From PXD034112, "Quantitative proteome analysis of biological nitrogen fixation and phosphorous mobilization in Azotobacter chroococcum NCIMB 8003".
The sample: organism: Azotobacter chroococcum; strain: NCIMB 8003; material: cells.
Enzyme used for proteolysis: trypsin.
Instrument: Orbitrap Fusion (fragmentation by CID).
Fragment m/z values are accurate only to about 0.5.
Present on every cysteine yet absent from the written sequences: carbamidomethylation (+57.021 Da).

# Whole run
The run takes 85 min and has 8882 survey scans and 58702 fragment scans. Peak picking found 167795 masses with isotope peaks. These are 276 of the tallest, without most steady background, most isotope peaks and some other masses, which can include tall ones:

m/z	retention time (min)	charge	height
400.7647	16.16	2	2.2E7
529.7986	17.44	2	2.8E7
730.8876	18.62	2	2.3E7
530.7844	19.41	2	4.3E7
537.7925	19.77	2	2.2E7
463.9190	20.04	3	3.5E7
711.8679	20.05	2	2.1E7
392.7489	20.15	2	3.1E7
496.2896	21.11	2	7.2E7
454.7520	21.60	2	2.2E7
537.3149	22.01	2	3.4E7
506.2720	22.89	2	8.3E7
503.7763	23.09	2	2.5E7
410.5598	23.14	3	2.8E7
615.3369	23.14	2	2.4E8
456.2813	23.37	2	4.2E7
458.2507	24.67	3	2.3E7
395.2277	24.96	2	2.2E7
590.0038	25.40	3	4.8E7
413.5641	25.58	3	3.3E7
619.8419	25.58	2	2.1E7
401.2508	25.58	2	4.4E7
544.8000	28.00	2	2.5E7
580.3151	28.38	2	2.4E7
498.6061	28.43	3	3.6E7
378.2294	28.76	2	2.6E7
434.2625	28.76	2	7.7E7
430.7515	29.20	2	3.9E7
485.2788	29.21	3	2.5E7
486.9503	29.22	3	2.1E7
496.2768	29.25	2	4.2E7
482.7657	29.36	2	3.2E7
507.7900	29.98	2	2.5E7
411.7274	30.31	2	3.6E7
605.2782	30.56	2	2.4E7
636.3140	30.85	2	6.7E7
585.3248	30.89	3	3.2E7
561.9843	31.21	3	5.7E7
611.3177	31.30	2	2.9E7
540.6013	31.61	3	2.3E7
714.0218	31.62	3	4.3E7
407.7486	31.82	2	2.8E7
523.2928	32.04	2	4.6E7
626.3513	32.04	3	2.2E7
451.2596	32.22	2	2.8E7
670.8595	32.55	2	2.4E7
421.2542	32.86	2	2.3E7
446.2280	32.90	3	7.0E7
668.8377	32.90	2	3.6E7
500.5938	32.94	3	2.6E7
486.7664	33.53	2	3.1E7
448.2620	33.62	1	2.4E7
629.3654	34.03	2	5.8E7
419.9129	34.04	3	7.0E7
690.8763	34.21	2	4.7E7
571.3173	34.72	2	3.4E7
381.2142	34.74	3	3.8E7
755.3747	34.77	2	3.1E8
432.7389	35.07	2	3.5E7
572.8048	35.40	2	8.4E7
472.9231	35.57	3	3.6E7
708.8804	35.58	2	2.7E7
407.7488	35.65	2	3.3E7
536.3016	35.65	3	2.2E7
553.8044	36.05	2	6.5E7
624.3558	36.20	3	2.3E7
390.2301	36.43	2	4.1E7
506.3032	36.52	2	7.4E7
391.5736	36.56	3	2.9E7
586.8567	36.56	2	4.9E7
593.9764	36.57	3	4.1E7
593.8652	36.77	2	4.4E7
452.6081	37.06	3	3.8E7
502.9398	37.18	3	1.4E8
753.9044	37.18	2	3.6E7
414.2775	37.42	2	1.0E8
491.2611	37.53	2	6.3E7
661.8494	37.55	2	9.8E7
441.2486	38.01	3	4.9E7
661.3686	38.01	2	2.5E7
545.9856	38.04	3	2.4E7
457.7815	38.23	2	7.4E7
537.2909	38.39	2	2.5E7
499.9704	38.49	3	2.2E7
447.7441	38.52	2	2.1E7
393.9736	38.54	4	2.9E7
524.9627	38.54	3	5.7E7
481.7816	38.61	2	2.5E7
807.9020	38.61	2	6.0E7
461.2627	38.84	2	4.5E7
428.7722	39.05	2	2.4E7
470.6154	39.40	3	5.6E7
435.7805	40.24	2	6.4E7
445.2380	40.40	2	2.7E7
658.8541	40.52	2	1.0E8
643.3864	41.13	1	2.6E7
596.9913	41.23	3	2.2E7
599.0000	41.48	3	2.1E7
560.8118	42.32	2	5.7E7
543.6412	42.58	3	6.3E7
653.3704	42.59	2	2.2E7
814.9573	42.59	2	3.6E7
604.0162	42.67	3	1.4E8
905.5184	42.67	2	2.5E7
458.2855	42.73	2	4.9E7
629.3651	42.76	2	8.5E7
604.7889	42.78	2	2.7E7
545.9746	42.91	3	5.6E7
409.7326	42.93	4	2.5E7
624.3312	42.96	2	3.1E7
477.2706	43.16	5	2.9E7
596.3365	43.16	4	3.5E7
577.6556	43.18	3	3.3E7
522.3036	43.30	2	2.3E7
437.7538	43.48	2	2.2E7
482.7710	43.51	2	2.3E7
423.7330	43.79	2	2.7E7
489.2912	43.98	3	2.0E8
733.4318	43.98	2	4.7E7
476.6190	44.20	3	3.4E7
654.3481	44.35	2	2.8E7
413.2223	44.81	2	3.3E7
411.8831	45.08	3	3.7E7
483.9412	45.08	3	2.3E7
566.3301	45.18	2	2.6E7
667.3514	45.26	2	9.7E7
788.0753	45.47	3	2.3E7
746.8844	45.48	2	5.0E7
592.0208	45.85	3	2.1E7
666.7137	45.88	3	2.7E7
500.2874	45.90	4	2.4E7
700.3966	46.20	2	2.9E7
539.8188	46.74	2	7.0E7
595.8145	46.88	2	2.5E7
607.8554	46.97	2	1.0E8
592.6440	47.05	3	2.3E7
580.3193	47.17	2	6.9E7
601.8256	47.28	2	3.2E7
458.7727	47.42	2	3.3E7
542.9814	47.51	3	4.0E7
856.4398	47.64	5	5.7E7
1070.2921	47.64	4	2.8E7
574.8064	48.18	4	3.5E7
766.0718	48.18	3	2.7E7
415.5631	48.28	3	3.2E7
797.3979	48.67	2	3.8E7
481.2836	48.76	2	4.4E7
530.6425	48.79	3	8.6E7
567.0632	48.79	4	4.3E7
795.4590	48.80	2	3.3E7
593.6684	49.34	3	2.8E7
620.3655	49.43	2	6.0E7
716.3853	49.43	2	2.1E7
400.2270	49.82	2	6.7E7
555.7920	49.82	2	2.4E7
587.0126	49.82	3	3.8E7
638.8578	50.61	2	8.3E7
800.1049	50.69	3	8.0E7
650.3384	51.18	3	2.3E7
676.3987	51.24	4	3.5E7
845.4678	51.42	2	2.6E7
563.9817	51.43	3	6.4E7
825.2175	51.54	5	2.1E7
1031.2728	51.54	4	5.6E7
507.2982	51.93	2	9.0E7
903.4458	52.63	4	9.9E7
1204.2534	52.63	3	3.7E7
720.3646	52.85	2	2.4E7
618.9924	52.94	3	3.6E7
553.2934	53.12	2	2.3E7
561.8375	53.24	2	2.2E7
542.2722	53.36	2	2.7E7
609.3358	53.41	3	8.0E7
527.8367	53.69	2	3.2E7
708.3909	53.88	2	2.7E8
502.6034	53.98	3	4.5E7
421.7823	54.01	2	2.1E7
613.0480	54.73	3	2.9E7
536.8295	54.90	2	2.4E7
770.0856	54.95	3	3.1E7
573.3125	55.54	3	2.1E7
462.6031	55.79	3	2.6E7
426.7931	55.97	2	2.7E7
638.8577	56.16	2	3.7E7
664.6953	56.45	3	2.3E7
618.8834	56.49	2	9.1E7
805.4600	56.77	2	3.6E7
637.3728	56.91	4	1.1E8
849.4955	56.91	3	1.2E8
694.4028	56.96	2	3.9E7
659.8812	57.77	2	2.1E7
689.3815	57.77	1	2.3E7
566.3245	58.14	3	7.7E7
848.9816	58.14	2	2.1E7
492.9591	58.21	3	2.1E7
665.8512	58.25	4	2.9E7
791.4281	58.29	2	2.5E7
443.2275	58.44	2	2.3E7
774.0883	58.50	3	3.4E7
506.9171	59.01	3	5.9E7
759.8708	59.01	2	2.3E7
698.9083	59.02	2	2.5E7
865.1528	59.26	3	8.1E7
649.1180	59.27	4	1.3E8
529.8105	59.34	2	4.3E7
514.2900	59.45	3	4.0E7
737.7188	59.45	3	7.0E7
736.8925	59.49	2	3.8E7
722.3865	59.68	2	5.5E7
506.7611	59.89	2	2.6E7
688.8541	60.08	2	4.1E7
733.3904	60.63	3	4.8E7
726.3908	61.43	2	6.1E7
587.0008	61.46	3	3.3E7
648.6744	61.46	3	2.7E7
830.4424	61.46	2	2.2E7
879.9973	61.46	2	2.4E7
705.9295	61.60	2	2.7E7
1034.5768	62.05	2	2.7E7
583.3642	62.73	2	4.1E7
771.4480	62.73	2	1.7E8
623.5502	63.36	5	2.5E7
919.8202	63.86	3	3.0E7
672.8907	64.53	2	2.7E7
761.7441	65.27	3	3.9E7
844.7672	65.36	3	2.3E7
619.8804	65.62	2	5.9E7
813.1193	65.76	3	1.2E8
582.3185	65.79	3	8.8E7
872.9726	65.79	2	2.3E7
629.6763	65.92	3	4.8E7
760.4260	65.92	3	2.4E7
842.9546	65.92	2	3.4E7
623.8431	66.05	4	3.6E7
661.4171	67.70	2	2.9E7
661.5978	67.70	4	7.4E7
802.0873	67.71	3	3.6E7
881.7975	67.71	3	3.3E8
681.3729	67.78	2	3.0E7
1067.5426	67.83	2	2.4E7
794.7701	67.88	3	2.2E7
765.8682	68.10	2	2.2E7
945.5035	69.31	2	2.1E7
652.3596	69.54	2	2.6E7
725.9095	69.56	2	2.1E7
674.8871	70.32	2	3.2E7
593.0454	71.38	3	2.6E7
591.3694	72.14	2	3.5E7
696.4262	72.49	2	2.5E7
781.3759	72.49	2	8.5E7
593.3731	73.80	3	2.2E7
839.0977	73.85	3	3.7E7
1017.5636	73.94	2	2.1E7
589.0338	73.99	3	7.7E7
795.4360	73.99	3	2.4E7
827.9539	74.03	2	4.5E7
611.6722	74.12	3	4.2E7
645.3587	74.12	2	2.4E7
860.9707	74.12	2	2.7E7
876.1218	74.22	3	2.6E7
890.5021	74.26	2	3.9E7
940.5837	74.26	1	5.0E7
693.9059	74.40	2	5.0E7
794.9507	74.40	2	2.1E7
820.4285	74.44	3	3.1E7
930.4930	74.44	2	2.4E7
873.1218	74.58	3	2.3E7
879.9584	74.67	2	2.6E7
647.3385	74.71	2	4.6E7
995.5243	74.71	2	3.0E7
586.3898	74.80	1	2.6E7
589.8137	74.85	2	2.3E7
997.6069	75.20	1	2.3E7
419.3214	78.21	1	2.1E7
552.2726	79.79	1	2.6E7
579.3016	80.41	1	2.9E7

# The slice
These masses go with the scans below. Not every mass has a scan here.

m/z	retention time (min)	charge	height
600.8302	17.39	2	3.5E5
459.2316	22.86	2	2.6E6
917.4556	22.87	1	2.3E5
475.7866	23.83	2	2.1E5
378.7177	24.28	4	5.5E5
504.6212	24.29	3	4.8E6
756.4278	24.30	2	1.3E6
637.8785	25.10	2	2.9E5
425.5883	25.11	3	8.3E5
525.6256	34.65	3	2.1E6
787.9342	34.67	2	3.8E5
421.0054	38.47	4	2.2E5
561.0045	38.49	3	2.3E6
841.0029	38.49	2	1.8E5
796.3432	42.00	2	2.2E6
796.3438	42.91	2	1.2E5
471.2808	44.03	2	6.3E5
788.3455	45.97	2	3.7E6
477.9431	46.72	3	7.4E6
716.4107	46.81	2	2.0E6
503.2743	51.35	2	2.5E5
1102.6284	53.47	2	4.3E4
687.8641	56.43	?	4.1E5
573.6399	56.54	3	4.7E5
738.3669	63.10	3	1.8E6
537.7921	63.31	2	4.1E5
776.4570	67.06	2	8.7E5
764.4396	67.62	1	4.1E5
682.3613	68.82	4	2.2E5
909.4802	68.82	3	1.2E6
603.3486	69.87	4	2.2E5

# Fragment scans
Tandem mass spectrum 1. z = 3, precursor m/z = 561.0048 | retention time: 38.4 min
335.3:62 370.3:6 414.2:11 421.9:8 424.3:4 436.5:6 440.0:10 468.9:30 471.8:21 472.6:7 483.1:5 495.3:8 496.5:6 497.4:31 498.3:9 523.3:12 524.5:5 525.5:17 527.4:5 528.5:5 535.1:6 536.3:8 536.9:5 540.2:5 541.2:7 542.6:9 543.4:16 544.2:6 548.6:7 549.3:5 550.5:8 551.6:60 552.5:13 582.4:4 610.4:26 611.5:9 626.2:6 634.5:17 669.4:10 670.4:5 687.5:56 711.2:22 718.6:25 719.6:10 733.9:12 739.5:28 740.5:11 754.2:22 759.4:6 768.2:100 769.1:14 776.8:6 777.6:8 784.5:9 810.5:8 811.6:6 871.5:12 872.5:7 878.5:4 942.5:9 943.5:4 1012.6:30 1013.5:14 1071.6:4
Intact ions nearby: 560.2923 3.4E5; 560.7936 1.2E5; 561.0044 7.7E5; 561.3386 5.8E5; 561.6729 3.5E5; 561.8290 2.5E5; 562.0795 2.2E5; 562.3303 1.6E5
Matches:
  RLGAVIEASDVRPAVK | 99%
Annotated peaks:
- y6²⁺, 335.3
- y4, 414.2
- y8²⁺, 436.5
- y9²⁺, 471.8
- b5, 497.4
- b5 iso1, 498.3
- y10²⁺, 536.3
- a6, 582.4
- b6, 610.4
- b6 iso1, 611.5
- b12²⁺, 634.5
- y6, 669.4
- y6 iso1, 670.4
- b14²⁺, 718.6
- b7, 739.5
- b7 iso1, 740.5
- b15²⁺, 768.2
- y7, 784.5
- b8, 810.5
- y8, 871.5
- y8 iso1, 872.5
- y9, 942.5
- y9 iso1, 943.5
- b10, 1012.6
- b10 iso1, 1013.5
- y10, 1071.6

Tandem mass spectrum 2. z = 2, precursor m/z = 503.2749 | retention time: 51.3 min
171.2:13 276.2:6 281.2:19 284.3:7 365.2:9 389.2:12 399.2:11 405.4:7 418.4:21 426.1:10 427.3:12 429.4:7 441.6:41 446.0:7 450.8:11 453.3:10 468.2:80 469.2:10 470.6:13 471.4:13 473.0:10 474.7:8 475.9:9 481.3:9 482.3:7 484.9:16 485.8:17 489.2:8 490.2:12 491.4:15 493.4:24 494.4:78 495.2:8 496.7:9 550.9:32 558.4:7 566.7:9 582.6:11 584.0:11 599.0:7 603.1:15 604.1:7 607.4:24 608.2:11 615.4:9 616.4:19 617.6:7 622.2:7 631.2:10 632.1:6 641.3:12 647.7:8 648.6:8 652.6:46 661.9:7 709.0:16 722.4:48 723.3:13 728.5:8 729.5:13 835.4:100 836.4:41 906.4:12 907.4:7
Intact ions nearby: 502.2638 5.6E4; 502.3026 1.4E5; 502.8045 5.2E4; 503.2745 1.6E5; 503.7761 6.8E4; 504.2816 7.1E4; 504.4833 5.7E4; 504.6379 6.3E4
Matches:
  VAIDLESMK | 99%
Annotated peaks:
- b2, 171.2
- b3, 284.3
- y3, 365.2
- b4, 399.2
- y7²⁺, 418.4
- y5, 607.4
- y5 iso1, 608.2
- b6, 641.3
- y6, 722.4
- y6 iso1, 723.3
- b7, 728.5
- y7, 835.4
- y7 iso1, 836.4
- y8, 906.4
- y8 iso1, 907.4

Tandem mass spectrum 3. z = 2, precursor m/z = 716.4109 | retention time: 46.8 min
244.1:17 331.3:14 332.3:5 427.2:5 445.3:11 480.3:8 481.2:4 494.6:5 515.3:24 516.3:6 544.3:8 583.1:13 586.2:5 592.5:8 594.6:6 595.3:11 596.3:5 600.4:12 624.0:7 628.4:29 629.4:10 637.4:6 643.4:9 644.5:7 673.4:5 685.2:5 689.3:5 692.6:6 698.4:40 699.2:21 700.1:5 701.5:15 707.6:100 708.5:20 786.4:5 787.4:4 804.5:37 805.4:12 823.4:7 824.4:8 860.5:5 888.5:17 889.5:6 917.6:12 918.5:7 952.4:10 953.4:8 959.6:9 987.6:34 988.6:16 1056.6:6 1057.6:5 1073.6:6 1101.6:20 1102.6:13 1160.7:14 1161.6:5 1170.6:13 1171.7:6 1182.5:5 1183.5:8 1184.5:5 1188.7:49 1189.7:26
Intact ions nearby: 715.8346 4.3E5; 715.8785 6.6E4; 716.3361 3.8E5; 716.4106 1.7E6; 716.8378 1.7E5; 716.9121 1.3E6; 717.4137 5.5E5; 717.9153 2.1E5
Matches:
  SASIRIPYVNSPK | 99%
Annotated peaks:
- y2, 244.1
- y3, 331.3
- y4-H2O, 427.2
- y4, 445.3
- b5, 515.3
- b5 iso1, 516.3
- y5, 544.3
- a6, 600.4
- b6, 628.4
- b6 iso1, 629.4
- y11²⁺, 637.4
- b12²⁺, 643.4
- y6-H2O, 689.3
- precursor-H2O²⁺, 707.6
- y7-H2O, 786.4
- y7, 804.5
- y7 iso1, 805.4
- a8, 860.5
- b8, 888.5
- b8 iso1, 889.5
- y8, 917.6
- y8 iso1, 918.5
- a9, 959.6
- b9, 987.6
- b9 iso1, 988.6
- y9-NH3, 1056.6
- b10, 1101.6
- b10 iso1, 1102.6
- a11, 1160.7
- b11-H2O, 1170.6
- b11, 1188.7
- b11 iso1, 1189.7

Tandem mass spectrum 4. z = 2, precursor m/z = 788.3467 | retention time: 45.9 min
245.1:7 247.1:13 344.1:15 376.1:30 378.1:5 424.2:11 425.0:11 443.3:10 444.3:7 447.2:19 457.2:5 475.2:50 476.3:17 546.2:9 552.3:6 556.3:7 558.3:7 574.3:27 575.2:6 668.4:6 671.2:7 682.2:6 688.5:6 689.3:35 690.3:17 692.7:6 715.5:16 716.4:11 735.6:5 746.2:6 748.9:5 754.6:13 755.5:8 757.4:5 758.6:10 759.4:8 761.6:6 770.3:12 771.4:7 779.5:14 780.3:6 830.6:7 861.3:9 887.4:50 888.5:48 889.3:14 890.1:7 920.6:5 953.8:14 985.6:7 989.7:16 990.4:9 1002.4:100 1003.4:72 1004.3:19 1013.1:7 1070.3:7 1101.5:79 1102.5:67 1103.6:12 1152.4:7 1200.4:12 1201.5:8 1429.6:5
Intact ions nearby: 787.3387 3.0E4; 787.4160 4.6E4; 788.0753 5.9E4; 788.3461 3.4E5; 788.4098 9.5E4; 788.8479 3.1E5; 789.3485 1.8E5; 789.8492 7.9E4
Matches:
  MDEVVDGDYQNYK | 99%
Annotated peaks:
- b2, 247.1
- b3, 376.1
- y3, 424.2
- a4, 447.2
- b4-H2O, 457.2
- b4, 475.2
- b4 iso1, 476.3
- a5, 546.2
- y4, 552.3
- b5-H2O, 556.3
- b5, 574.3
- b5 iso1, 575.2
- b6-H2O, 671.2
- b6, 689.3
- b6 iso1, 690.3
- y5, 715.5
- b7, 746.2
- precursor-H2O²⁺, 779.5
- b8, 861.3
- y7, 887.4
- y8, 1002.4
- y8 iso1, 1003.4
- y9, 1101.5
- y9 iso1, 1102.5
- b10, 1152.4
- y10, 1200.4
- y10 iso1, 1201.5
- b12, 1429.6

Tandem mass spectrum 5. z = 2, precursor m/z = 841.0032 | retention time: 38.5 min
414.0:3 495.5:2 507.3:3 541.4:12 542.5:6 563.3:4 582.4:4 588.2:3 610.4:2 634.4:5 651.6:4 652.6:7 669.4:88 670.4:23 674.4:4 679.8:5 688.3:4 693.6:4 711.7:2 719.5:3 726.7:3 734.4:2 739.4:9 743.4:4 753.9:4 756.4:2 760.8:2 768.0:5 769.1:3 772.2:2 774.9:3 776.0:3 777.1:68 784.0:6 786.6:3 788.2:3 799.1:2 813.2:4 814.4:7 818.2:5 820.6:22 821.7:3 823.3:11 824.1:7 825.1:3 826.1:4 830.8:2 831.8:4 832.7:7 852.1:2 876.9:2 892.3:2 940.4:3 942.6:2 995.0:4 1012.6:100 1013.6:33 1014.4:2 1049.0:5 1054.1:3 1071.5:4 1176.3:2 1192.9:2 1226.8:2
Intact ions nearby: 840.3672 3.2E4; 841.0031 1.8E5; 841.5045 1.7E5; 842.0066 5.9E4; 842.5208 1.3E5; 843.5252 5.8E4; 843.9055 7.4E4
The same neutral mass as scan 1, at another charge and at about the same time. The peaks in common include scan 1's b6, b7, b10, y6 and y10.
Matches:
  RLGAVIEASDVRPAVK | 90%
Annotated peaks:
- a6, 582.4
- b6, 610.4
- y6, 669.4
- y6 iso1, 670.4
- b7, 739.4
- b10, 1012.6
- b10 iso1, 1013.6
- y10, 1071.5

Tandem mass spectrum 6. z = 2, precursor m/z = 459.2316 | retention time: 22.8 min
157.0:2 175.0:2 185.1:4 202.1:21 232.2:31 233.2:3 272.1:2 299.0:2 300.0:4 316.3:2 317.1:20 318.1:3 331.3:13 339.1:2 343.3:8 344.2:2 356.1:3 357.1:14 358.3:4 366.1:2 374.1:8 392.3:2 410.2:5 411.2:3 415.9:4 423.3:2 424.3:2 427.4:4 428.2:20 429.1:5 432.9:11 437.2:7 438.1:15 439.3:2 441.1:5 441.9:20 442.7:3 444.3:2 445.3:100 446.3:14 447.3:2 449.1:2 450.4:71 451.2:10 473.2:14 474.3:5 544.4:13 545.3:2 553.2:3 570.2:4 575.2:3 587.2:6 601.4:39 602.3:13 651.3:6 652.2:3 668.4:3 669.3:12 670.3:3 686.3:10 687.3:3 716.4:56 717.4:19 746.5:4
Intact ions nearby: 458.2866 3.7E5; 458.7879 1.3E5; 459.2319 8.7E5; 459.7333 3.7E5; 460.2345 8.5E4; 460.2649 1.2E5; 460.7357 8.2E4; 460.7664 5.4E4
Matches:
  SNDGVNVGR | 99%
Annotated peaks:
- b2-NH3, 185.1
- b2, 202.1
- y2, 232.2
- b3-H2O, 299.0
- b3-NH3, 300.0
- b3, 317.1
- y3, 331.3
- b4-H2O, 356.1
- b4-NH3, 357.1
- b4-NH3 iso1, 358.3
- b4, 374.1
- y4-NH3, 428.2
- y4-NH3 iso1, 429.1
- y4, 445.3
- y4 iso1, 446.3
- precursor-H2O²⁺, 450.4
- b5, 473.2
- b5 iso1, 474.3
- y5, 544.4
- y5 iso1, 545.3
- b6-NH3, 570.2
- b6, 587.2
- y6, 601.4
- y6 iso1, 602.3
- b7-H2O, 668.4
- b7-NH3, 669.3
- b7-NH3 iso1, 670.3
- b7, 686.3
- b7 iso1, 687.3
- y7, 716.4
- y7 iso1, 717.4

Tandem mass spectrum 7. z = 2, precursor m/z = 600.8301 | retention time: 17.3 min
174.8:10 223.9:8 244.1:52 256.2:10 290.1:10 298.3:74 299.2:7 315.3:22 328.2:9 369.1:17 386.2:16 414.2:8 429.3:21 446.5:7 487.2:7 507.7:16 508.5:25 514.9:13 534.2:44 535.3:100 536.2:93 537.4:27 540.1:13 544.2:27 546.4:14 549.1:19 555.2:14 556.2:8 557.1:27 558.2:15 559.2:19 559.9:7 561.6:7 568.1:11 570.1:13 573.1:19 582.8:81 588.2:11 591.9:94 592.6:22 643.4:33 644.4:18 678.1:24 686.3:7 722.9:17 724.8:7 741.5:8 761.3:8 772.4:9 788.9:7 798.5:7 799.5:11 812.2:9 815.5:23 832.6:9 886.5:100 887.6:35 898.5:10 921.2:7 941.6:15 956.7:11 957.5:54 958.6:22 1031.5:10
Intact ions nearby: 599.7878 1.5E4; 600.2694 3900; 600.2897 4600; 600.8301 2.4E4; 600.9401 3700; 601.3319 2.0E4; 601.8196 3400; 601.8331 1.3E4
Matches:
  WKAEKEGKPQ | 98%
Annotated peaks:
- y2, 244.1
- b2-NH3, 298.3
- b2, 315.3
- b3, 386.2
- y4, 429.3
- a4, 487.2
- precursor-H2O²⁺, 591.9
- b5, 643.4
- y6, 686.3
- b6, 772.4
- y7-NH3, 798.5
- y7, 815.5
- y8, 886.5
- y8 iso1, 887.6
- b8, 957.5
- b8 iso1, 958.6

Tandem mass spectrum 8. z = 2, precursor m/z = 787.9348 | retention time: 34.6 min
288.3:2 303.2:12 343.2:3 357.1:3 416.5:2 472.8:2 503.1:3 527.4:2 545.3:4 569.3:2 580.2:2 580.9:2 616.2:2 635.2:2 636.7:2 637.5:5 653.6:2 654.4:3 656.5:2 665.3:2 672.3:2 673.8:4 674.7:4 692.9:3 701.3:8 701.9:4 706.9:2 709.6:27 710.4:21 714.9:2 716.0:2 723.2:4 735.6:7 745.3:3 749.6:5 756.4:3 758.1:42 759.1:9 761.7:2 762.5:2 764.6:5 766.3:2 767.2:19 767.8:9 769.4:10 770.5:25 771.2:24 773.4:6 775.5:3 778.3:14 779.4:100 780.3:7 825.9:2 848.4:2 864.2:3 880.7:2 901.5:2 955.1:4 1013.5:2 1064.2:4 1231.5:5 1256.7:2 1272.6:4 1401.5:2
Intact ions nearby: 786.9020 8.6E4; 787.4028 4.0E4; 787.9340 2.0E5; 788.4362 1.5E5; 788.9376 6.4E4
Matches:
  RAELFRQELEQR | 99%
Annotated peaks:
- y2, 303.2
- b3, 357.1
- y4, 545.3
- y11²⁺, 709.6
- b6-NH3, 756.4
- b6, 773.4
- precursor-H2O²⁺, 779.4
- b7, 901.5
- b8-NH3, 1013.5
- b10, 1272.6

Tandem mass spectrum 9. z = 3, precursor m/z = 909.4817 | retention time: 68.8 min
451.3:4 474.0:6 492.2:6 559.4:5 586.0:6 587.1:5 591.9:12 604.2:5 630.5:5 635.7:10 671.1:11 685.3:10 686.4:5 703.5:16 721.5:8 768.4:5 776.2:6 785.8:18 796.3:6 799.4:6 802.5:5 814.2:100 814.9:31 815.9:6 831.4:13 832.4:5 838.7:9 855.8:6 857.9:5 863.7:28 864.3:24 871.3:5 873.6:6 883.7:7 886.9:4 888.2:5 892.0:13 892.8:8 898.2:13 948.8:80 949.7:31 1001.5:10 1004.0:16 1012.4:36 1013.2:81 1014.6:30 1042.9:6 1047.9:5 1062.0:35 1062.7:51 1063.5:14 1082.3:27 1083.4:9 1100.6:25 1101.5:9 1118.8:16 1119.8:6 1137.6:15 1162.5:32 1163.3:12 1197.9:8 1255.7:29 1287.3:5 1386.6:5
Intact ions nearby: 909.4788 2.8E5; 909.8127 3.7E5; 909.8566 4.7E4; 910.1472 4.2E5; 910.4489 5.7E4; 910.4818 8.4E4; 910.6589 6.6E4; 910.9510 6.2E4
Matches:
  GCDASLVQGLVGQTASPALLEEARQR | 99%
Annotated peaks:
- y7²⁺, 451.3
- y10²⁺, 591.9
- b6, 604.2
- y11²⁺, 635.7
- y12²⁺, 671.1
- b7, 703.5
- y13²⁺, 721.5
- y14²⁺, 785.8
- y15²⁺, 814.2
- b8, 831.4
- b8 iso1, 832.4
- y16²⁺, 863.7
- b9-NH3, 871.3
- y18²⁺, 948.8
- b10, 1001.5
- y19²⁺, 1012.4
- y8, 1014.6
- y20²⁺, 1062.0
- b11, 1100.6
- b11 iso1, 1101.5
- y21²⁺, 1118.8
- y22²⁺, 1162.5
- y23²⁺, 1197.9
- b14, 1386.6

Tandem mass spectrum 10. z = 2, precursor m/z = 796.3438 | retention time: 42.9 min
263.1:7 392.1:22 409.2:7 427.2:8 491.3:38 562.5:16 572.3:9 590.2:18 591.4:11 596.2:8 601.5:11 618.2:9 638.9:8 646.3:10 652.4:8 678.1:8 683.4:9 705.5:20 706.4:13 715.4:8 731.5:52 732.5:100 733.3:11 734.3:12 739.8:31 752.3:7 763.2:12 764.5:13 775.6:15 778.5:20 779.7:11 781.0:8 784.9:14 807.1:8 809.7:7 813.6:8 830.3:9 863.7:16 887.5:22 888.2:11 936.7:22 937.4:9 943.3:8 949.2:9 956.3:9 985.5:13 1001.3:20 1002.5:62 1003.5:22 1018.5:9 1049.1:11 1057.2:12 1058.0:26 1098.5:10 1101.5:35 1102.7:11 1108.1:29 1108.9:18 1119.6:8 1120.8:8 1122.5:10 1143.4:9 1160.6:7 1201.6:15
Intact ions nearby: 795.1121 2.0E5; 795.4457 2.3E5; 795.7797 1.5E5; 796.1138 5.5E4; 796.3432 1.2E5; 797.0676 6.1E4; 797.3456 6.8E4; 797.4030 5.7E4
Against scan 4, this peptide measures about 15.99 Da heavier. Recurring here: that scan's y5, y7, y8 and y9. Moved by the same mass: that scan's b2 to 263.1, b3 to 392.1, b4 to 491.3, b5 to 590.2, b6 to 705.5.
Matches:
  M[+15.9949]DEVVDGDYQNYK | 99%
Annotated peaks:
- b2, 263.1
- b3, 392.1
- b4, 491.3
- b5-H2O, 572.3
- b5, 590.2
- b6, 705.5
- y5, 715.4
- y6-NH3, 813.6
- y6, 830.3
- y7, 887.5
- y8-NH3, 985.5
- y8, 1002.5
- y8 iso1, 1003.5
- y9, 1101.5
- y9 iso1, 1102.7

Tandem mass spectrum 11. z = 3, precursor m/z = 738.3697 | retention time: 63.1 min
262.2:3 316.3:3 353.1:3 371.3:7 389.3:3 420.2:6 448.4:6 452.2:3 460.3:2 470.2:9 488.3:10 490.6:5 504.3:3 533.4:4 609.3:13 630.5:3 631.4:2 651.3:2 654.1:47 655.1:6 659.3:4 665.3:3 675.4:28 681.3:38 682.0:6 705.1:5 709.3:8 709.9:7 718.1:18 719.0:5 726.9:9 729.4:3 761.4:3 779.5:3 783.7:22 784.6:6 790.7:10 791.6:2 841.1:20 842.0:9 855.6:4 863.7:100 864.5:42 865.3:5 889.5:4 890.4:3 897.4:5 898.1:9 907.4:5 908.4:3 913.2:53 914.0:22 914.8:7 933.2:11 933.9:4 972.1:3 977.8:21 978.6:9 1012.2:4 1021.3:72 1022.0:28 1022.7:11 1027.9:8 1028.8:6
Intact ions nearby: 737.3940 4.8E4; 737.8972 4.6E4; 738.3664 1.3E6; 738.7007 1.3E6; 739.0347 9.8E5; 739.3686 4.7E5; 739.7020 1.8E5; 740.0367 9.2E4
Matches:
  TASEVCMQPTE[+14.0157]VKSFLESR | 45%
  TASEVCMQPTEVK[+14.0157]SFLESR | 30%
  TASEVCMQPTEVKSFLE[+14.0157]SR | 5%
  something unlisted | 20%
Annotated peaks (best match):
- y2, 262.2
- b4-H2O, 371.3
- b4, 389.3
- b5-H2O, 470.2
- b5, 488.3
- y4, 504.3
- y15³⁺, 609.3
- y5, 651.3
- y11²⁺, 654.1
- y17³⁺, 681.3
- y12²⁺, 718.1
- b7-H2O, 761.4
- b7, 779.5
- y13²⁺, 783.7
- y14²⁺, 863.7
- b8, 907.4
- b8 iso1, 908.4
- y15²⁺, 913.2
- y16²⁺, 977.8
- y17²⁺, 1021.3

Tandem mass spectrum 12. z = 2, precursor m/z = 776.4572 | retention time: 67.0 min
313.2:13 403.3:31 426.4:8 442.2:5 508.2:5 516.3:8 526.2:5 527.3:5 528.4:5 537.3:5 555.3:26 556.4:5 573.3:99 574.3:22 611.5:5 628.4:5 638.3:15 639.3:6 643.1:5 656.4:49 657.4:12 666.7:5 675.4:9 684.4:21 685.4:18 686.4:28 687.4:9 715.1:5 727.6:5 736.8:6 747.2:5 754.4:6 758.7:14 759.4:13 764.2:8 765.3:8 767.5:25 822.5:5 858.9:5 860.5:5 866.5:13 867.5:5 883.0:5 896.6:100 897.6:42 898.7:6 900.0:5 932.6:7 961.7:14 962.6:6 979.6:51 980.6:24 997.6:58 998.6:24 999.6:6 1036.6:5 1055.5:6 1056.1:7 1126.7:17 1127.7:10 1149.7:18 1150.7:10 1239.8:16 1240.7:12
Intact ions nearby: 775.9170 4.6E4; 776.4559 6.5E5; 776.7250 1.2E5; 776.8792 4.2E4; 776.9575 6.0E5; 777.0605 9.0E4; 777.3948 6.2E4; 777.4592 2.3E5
Matches:
  ALQLETPLIGINNR | 99%
Annotated peaks:
- b3, 313.2
- y3, 403.3
- b4, 426.4
- y4, 516.3
- a5, 527.3
- b5-H2O, 537.3
- b5, 555.3
- y5, 573.3
- y5 iso1, 574.3
- a6, 628.4
- b6-H2O, 638.3
- b6, 656.4
- b6 iso1, 657.4
- y12-H2O²⁺, 675.4
- y12²⁺, 684.4
- y6, 686.4
- y6 iso1, 687.4
- precursor-H2O²⁺, 767.5
- b8, 866.5
- b8 iso1, 867.5
- y8, 896.6
- y8 iso1, 897.6
- b9-H2O, 961.7
- b9, 979.6
- y9, 997.6
- y9 iso1, 998.6
- b10, 1036.6
- y10, 1126.7
- y10 iso1, 1127.7
- b11, 1149.7
- b11 iso1, 1150.7
- y11, 1239.8
- y11 iso1, 1240.7

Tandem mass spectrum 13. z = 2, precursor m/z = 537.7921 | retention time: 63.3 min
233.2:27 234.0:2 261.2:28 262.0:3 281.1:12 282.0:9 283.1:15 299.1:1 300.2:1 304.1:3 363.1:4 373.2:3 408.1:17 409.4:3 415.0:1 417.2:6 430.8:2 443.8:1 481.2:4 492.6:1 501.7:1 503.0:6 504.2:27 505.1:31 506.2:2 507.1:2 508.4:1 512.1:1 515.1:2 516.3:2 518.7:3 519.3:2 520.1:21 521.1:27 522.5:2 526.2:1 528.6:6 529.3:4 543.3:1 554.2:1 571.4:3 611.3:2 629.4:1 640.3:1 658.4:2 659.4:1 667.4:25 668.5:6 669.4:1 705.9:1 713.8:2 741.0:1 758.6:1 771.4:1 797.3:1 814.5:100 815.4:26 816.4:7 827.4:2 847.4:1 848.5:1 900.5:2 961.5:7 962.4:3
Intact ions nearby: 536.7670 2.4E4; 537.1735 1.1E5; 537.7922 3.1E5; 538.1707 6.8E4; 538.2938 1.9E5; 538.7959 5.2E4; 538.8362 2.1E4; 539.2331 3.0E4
Matches:
  IFFYSLER | 99%
Annotated peaks:
- a2, 233.2
- b2, 261.2
- y2, 304.1
- b3, 408.1
- y3, 417.2
- y4, 504.2
- b4, 571.4
- y5, 667.4
- y5 iso1, 668.5
- y6, 814.5
- y6 iso1, 815.4
- y7, 961.5
- y7 iso1, 962.4

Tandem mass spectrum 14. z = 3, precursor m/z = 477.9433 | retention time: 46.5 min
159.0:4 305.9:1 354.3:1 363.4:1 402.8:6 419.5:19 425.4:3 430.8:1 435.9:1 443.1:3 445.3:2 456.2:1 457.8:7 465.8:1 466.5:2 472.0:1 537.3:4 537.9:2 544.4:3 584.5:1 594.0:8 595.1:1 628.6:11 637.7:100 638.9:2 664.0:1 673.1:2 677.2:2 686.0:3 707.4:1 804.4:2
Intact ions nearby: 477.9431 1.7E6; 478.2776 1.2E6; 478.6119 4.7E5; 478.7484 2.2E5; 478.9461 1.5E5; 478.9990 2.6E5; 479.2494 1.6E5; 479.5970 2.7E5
Same neutral mass as scan 3, in a different charge state and at about the same time. Shared peaks include that scan's y4, y5, y7 and y11²⁺.
Matches:
  SASIRIPYVNSPK | 99%
Annotated peaks:
- b2, 159.0
- y7²⁺, 402.8
- y11-H2O³⁺, 419.5
- y11³⁺, 425.4
- y4, 445.3
- y9²⁺, 537.3
- y5, 544.4
- y10²⁺, 594.0
- y11-H2O²⁺ or b6, 628.6
- y11²⁺, 637.7
- y7, 804.4

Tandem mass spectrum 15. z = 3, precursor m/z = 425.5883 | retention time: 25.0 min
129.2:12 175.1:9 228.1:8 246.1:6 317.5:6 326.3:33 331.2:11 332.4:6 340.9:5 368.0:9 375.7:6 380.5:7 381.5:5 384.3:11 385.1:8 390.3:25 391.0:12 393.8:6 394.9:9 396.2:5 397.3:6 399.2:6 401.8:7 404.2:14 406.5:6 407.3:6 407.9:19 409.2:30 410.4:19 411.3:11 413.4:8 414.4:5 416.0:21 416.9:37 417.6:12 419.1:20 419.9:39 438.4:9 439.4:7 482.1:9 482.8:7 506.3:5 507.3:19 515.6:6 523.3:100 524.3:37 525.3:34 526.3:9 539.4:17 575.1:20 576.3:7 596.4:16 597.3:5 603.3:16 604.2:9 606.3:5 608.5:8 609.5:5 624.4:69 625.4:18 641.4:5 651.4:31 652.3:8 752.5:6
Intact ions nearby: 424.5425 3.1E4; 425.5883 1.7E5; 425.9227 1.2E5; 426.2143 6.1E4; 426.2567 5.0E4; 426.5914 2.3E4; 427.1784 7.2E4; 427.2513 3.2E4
Matches:
  RAPLSVKNYAR | 99%
Annotated peaks:
- a1, 129.2
- y1, 175.1
- y2, 246.1
- y5²⁺, 326.3
- y6²⁺, 375.7
- y3, 409.2
- b4, 438.4
- y4, 523.3
- b6-H2O, 606.3
- b6, 624.4
- b6 iso1, 625.4
- y5, 651.4
- y5 iso1, 652.3
- b7, 752.5

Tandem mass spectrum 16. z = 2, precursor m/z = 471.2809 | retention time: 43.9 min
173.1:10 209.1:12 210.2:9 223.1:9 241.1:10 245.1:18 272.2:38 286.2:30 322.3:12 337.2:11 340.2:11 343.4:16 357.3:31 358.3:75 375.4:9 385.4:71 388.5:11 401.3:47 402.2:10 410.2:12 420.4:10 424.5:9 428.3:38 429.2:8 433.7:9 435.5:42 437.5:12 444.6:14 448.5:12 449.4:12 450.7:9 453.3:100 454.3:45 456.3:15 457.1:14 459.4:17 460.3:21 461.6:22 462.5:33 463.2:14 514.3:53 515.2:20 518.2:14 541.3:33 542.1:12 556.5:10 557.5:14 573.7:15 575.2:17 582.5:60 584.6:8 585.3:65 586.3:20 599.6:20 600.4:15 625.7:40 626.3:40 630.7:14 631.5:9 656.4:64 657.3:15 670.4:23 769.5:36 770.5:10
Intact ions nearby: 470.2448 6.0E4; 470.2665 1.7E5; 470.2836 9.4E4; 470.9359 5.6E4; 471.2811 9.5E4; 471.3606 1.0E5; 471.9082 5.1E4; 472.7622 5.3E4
Matches:
  TALAALEPR | 99%
Annotated peaks:
- b2, 173.1
- y2, 272.2
- b3, 286.2
- b4, 357.3
- y7²⁺, 385.4
- y3, 401.3
- y3 iso1, 402.2
- b5-H2O, 410.2
- b5, 428.3
- b5 iso1, 429.2
- precursor-H2O²⁺, 462.5
- y4, 514.3
- y4 iso1, 515.2
- b6, 541.3
- b6 iso1, 542.1
- y5, 585.3
- y5 iso1, 586.3
- y6, 656.4
- y6 iso1, 657.3
- b7, 670.4
- y7, 769.5
- y7 iso1, 770.5

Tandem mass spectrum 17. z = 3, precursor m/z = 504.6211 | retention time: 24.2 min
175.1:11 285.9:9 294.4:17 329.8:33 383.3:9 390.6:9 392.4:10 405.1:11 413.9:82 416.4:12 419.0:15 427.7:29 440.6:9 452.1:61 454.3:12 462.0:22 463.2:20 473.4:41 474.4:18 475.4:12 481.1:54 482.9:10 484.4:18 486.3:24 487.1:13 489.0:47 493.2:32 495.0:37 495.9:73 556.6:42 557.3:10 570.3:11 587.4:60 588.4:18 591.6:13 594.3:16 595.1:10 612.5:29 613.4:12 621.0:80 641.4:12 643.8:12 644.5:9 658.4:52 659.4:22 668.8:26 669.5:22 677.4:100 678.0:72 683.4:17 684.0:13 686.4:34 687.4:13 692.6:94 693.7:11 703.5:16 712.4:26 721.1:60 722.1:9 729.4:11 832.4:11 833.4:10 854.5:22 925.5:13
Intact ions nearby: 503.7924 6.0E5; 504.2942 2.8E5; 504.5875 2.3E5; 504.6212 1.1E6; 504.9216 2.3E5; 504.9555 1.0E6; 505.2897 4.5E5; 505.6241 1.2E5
Matches:
  ASLEREPAANGLRK | 99%
Annotated peaks:
- y5²⁺, 294.4
- y6²⁺, 329.8
- b7²⁺, 392.4
- y8²⁺, 413.9
- y3, 416.4
- b8²⁺, 427.7
- y12³⁺, 452.1
- b9-H2O²⁺, 454.3
- y4, 473.4
- y13³⁺, 481.1
- y10²⁺, 556.6
- b5, 557.3
- y5, 587.4
- y5 iso1, 588.4
- y11²⁺, 621.0
- y6-NH3, 641.4
- y6, 658.4
- y6 iso1, 659.4
- y12²⁺, 677.4
- b13²⁺, 683.4
- b6, 686.4
- b6 iso1, 687.4
- y13²⁺, 721.1
- y7, 729.4
- b8, 854.5
- b9, 925.5

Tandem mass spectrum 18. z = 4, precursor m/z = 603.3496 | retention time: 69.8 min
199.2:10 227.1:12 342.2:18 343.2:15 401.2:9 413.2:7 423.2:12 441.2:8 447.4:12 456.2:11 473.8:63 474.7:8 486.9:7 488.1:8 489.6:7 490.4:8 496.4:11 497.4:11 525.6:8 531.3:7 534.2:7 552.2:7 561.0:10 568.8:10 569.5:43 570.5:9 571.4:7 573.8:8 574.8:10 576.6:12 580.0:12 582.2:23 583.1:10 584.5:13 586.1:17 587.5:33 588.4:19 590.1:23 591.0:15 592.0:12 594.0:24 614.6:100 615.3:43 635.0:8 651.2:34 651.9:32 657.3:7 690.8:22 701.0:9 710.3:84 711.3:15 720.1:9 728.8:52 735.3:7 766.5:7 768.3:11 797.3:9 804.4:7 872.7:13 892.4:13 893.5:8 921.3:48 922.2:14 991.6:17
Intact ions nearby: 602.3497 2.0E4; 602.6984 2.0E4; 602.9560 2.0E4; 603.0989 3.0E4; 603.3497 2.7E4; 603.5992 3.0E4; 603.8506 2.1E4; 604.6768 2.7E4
Matches:
  LLDVQPPEVPSFDSLKEKLVR via the M+1 peak | 90%
Annotated peaks:
- a2, 199.2
- b2, 227.1
- b3, 342.2
- b4-H2O, 423.2
- b4, 441.2
- y12³⁺, 473.8
- y8²⁺, 486.9
- y4-H2O, 497.4
- b5-NH3, 552.2
- b5, 569.5
- b5 iso1, 570.5
- y15³⁺, 582.2
- y16³⁺, 614.6
- y17³⁺, 657.3
- y12²⁺ or b13-H2O²⁺, 710.3
- y19³⁺, 728.8
- y15²⁺, 872.7
- b8, 892.4
- b8 iso1, 893.5
- y16²⁺, 921.3
- b9, 991.6

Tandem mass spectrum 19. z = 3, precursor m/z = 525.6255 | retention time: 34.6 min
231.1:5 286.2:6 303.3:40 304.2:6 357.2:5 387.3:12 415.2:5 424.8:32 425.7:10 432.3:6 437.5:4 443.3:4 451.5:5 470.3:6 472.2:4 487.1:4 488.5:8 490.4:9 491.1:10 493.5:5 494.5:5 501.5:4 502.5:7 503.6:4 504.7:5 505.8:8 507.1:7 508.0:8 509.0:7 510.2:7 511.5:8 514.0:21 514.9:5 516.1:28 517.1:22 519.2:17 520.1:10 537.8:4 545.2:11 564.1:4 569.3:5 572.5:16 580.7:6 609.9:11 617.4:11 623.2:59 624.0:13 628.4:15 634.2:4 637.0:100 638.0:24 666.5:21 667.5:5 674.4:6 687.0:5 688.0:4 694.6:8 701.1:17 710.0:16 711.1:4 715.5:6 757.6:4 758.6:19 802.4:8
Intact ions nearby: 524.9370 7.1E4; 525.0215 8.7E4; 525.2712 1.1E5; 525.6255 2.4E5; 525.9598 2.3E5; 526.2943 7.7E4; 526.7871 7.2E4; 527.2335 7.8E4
Same neutral mass as scan 8, in a different charge state and at about the same time. Shared peaks include scan 8's b3, y2, y4 and y11²⁺.
Matches:
  RAELFRQELEQR | 99%
Annotated peaks:
- y2, 303.3
- b3, 357.2
- b6²⁺, 387.3
- y3, 432.3
- b4, 470.3
- b8²⁺, 516.1
- y4, 545.2
- b9²⁺, 572.5
- y9²⁺, 609.9
- b5, 617.4
- b10²⁺, 637.0
- b11²⁺ or y11-H2O²⁺, 701.1
- y11²⁺, 710.0
- y6, 802.4

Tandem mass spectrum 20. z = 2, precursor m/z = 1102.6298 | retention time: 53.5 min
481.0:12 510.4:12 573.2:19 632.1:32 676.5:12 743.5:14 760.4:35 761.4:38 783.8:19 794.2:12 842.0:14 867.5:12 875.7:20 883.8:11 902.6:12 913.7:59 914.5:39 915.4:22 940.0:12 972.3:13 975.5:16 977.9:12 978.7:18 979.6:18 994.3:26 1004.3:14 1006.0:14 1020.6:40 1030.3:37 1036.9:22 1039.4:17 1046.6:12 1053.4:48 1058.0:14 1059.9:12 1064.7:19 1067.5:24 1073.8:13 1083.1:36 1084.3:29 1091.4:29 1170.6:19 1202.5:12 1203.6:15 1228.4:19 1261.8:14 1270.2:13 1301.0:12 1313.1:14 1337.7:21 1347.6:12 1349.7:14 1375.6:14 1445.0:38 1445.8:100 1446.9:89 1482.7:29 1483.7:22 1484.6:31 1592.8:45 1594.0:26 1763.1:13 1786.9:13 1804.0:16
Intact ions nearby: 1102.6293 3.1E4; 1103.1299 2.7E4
Matches:
  KLNSAVFPGAQGGPLEHVIAAK | 90%
Annotated peaks:
- b7-NH3, 743.5
- b7, 760.4
- y11, 1091.4
- b12, 1170.6
- y14, 1347.6
- y15, 1445.0

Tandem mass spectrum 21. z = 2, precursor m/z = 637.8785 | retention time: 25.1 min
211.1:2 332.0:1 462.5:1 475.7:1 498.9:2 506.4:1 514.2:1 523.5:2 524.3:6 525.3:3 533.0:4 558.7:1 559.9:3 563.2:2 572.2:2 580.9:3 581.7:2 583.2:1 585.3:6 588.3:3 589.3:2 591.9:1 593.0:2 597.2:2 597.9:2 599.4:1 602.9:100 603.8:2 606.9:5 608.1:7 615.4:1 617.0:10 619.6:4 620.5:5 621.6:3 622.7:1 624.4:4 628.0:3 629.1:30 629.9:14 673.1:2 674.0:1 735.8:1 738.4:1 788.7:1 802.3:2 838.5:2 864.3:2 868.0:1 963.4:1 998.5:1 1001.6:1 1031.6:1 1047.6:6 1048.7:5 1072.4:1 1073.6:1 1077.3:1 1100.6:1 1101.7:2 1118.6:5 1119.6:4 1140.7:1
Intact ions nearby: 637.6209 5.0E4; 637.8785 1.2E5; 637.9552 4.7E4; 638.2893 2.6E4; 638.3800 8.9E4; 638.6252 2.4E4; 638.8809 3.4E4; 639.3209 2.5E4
Matches:
  RAPLSVKNYAR | 99%
Annotated peaks:
- y9²⁺, 524.3
- b5, 525.3
- y10²⁺, 559.9
- b6, 624.4
- precursor-H2O²⁺, 629.1
- a8, 838.5
- y9, 1047.6
- y10-NH3, 1101.7
- y10, 1118.6
- y10 iso1, 1119.6

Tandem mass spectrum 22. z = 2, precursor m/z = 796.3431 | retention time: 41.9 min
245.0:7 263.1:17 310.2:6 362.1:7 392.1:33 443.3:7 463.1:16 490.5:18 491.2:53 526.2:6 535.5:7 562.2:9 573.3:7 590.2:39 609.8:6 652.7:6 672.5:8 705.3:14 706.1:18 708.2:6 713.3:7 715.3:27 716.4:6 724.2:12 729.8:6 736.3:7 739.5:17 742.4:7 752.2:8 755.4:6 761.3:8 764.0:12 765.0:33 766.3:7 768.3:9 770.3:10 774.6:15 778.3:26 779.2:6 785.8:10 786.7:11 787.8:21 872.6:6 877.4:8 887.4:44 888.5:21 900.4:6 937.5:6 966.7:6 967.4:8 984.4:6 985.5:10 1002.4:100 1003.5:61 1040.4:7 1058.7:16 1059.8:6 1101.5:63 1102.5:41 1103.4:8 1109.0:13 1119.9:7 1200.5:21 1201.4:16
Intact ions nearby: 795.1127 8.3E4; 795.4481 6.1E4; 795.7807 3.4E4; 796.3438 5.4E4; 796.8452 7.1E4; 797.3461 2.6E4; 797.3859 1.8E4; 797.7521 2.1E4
Same precursor as scan 10. The peaks in common include that scan's b3, b4, b5, b6, y5, y7, y8 and y9.
Matches:
  M[+15.9949]DEVVDGDYQNYK | 99%
Annotated peaks:
- b2-H2O, 245.0
- b2, 263.1
- y2, 310.2
- b3, 392.1
- a4, 463.1
- b4, 491.2
- a5, 562.2
- b5, 590.2
- b6, 705.3
- y5, 715.3
- y5 iso1, 716.4
- b8, 877.4
- y7, 887.4
- y7 iso1, 888.5
- y8-H2O, 984.4
- y8, 1002.4
- y8 iso1, 1003.5
- b9, 1040.4
- y9, 1101.5
- y9 iso1, 1102.5
- y10, 1200.5
- y10 iso1, 1201.4

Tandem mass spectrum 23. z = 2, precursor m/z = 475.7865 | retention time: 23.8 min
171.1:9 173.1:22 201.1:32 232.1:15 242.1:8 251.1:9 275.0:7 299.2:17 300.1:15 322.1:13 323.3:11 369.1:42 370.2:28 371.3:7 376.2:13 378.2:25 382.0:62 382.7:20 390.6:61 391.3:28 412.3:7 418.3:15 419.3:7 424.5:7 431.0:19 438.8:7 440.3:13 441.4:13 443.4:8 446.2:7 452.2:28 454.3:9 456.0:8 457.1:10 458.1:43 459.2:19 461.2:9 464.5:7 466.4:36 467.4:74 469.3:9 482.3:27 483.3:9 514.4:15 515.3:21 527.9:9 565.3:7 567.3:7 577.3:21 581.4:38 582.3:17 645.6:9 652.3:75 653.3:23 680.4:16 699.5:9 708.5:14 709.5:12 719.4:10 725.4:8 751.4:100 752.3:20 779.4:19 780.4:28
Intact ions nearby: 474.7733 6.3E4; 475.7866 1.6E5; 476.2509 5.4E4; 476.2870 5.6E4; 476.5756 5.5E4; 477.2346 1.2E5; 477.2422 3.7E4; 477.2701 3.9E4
Matches:
  AVQAVLHGR | 99%
Annotated peaks:
- b2, 171.1
- y2, 232.1
- y4²⁺, 242.1
- b3, 299.2
- y3, 369.1
- y7²⁺, 390.6
- y8²⁺, 440.3
- b5-NH3, 452.2
- precursor-H2O²⁺, 466.4
- b5, 469.3
- y4, 482.3
- y4 iso1, 483.3
- b6-NH3, 565.3
- y5, 581.4
- y6, 652.3
- y6 iso1, 653.3
- b7, 719.4
- y7, 780.4

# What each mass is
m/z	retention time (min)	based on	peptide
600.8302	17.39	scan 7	WKAEKEGKPQ
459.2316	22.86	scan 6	SNDGVNVGR
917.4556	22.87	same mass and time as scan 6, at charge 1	SNDGVNVGR
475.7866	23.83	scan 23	AVQAVLHGR
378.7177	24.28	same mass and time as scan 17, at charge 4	ASLEREPAANGLRK
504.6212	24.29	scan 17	ASLEREPAANGLRK
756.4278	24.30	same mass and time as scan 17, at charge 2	ASLEREPAANGLRK
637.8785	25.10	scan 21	RAPLSVKNYAR
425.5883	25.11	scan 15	RAPLSVKNYAR
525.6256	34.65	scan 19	RAELFRQELEQR
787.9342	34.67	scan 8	RAELFRQELEQR
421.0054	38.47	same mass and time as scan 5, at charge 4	RLGAVIEASDVRPAVK
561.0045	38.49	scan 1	RLGAVIEASDVRPAVK
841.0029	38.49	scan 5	RLGAVIEASDVRPAVK
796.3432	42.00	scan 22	M[+15.9949]DEVVDGDYQNYK
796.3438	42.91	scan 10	M[+15.9949]DEVVDGDYQNYK
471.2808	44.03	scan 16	TALAALEPR
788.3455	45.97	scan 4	MDEVVDGDYQNYK
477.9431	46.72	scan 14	SASIRIPYVNSPK
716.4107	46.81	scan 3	SASIRIPYVNSPK
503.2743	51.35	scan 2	VAIDLESMK
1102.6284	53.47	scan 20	KLNSAVFPGAQGGPLEHVIAAK
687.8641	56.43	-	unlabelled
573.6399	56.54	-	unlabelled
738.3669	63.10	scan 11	TASEVCMQPTE[+14.0157]VKSFLESR (only a guess)
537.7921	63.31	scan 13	IFFYSLER
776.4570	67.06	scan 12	ALQLETPLIGINNR
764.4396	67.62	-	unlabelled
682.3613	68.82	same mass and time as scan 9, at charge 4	GCDASLVQGLVGQTASPALLEEARQR
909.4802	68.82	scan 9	GCDASLVQGLVGQTASPALLEEARQR
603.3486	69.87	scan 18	LLDVQPPEVPSFDSLKEKLVR via the M+1 peak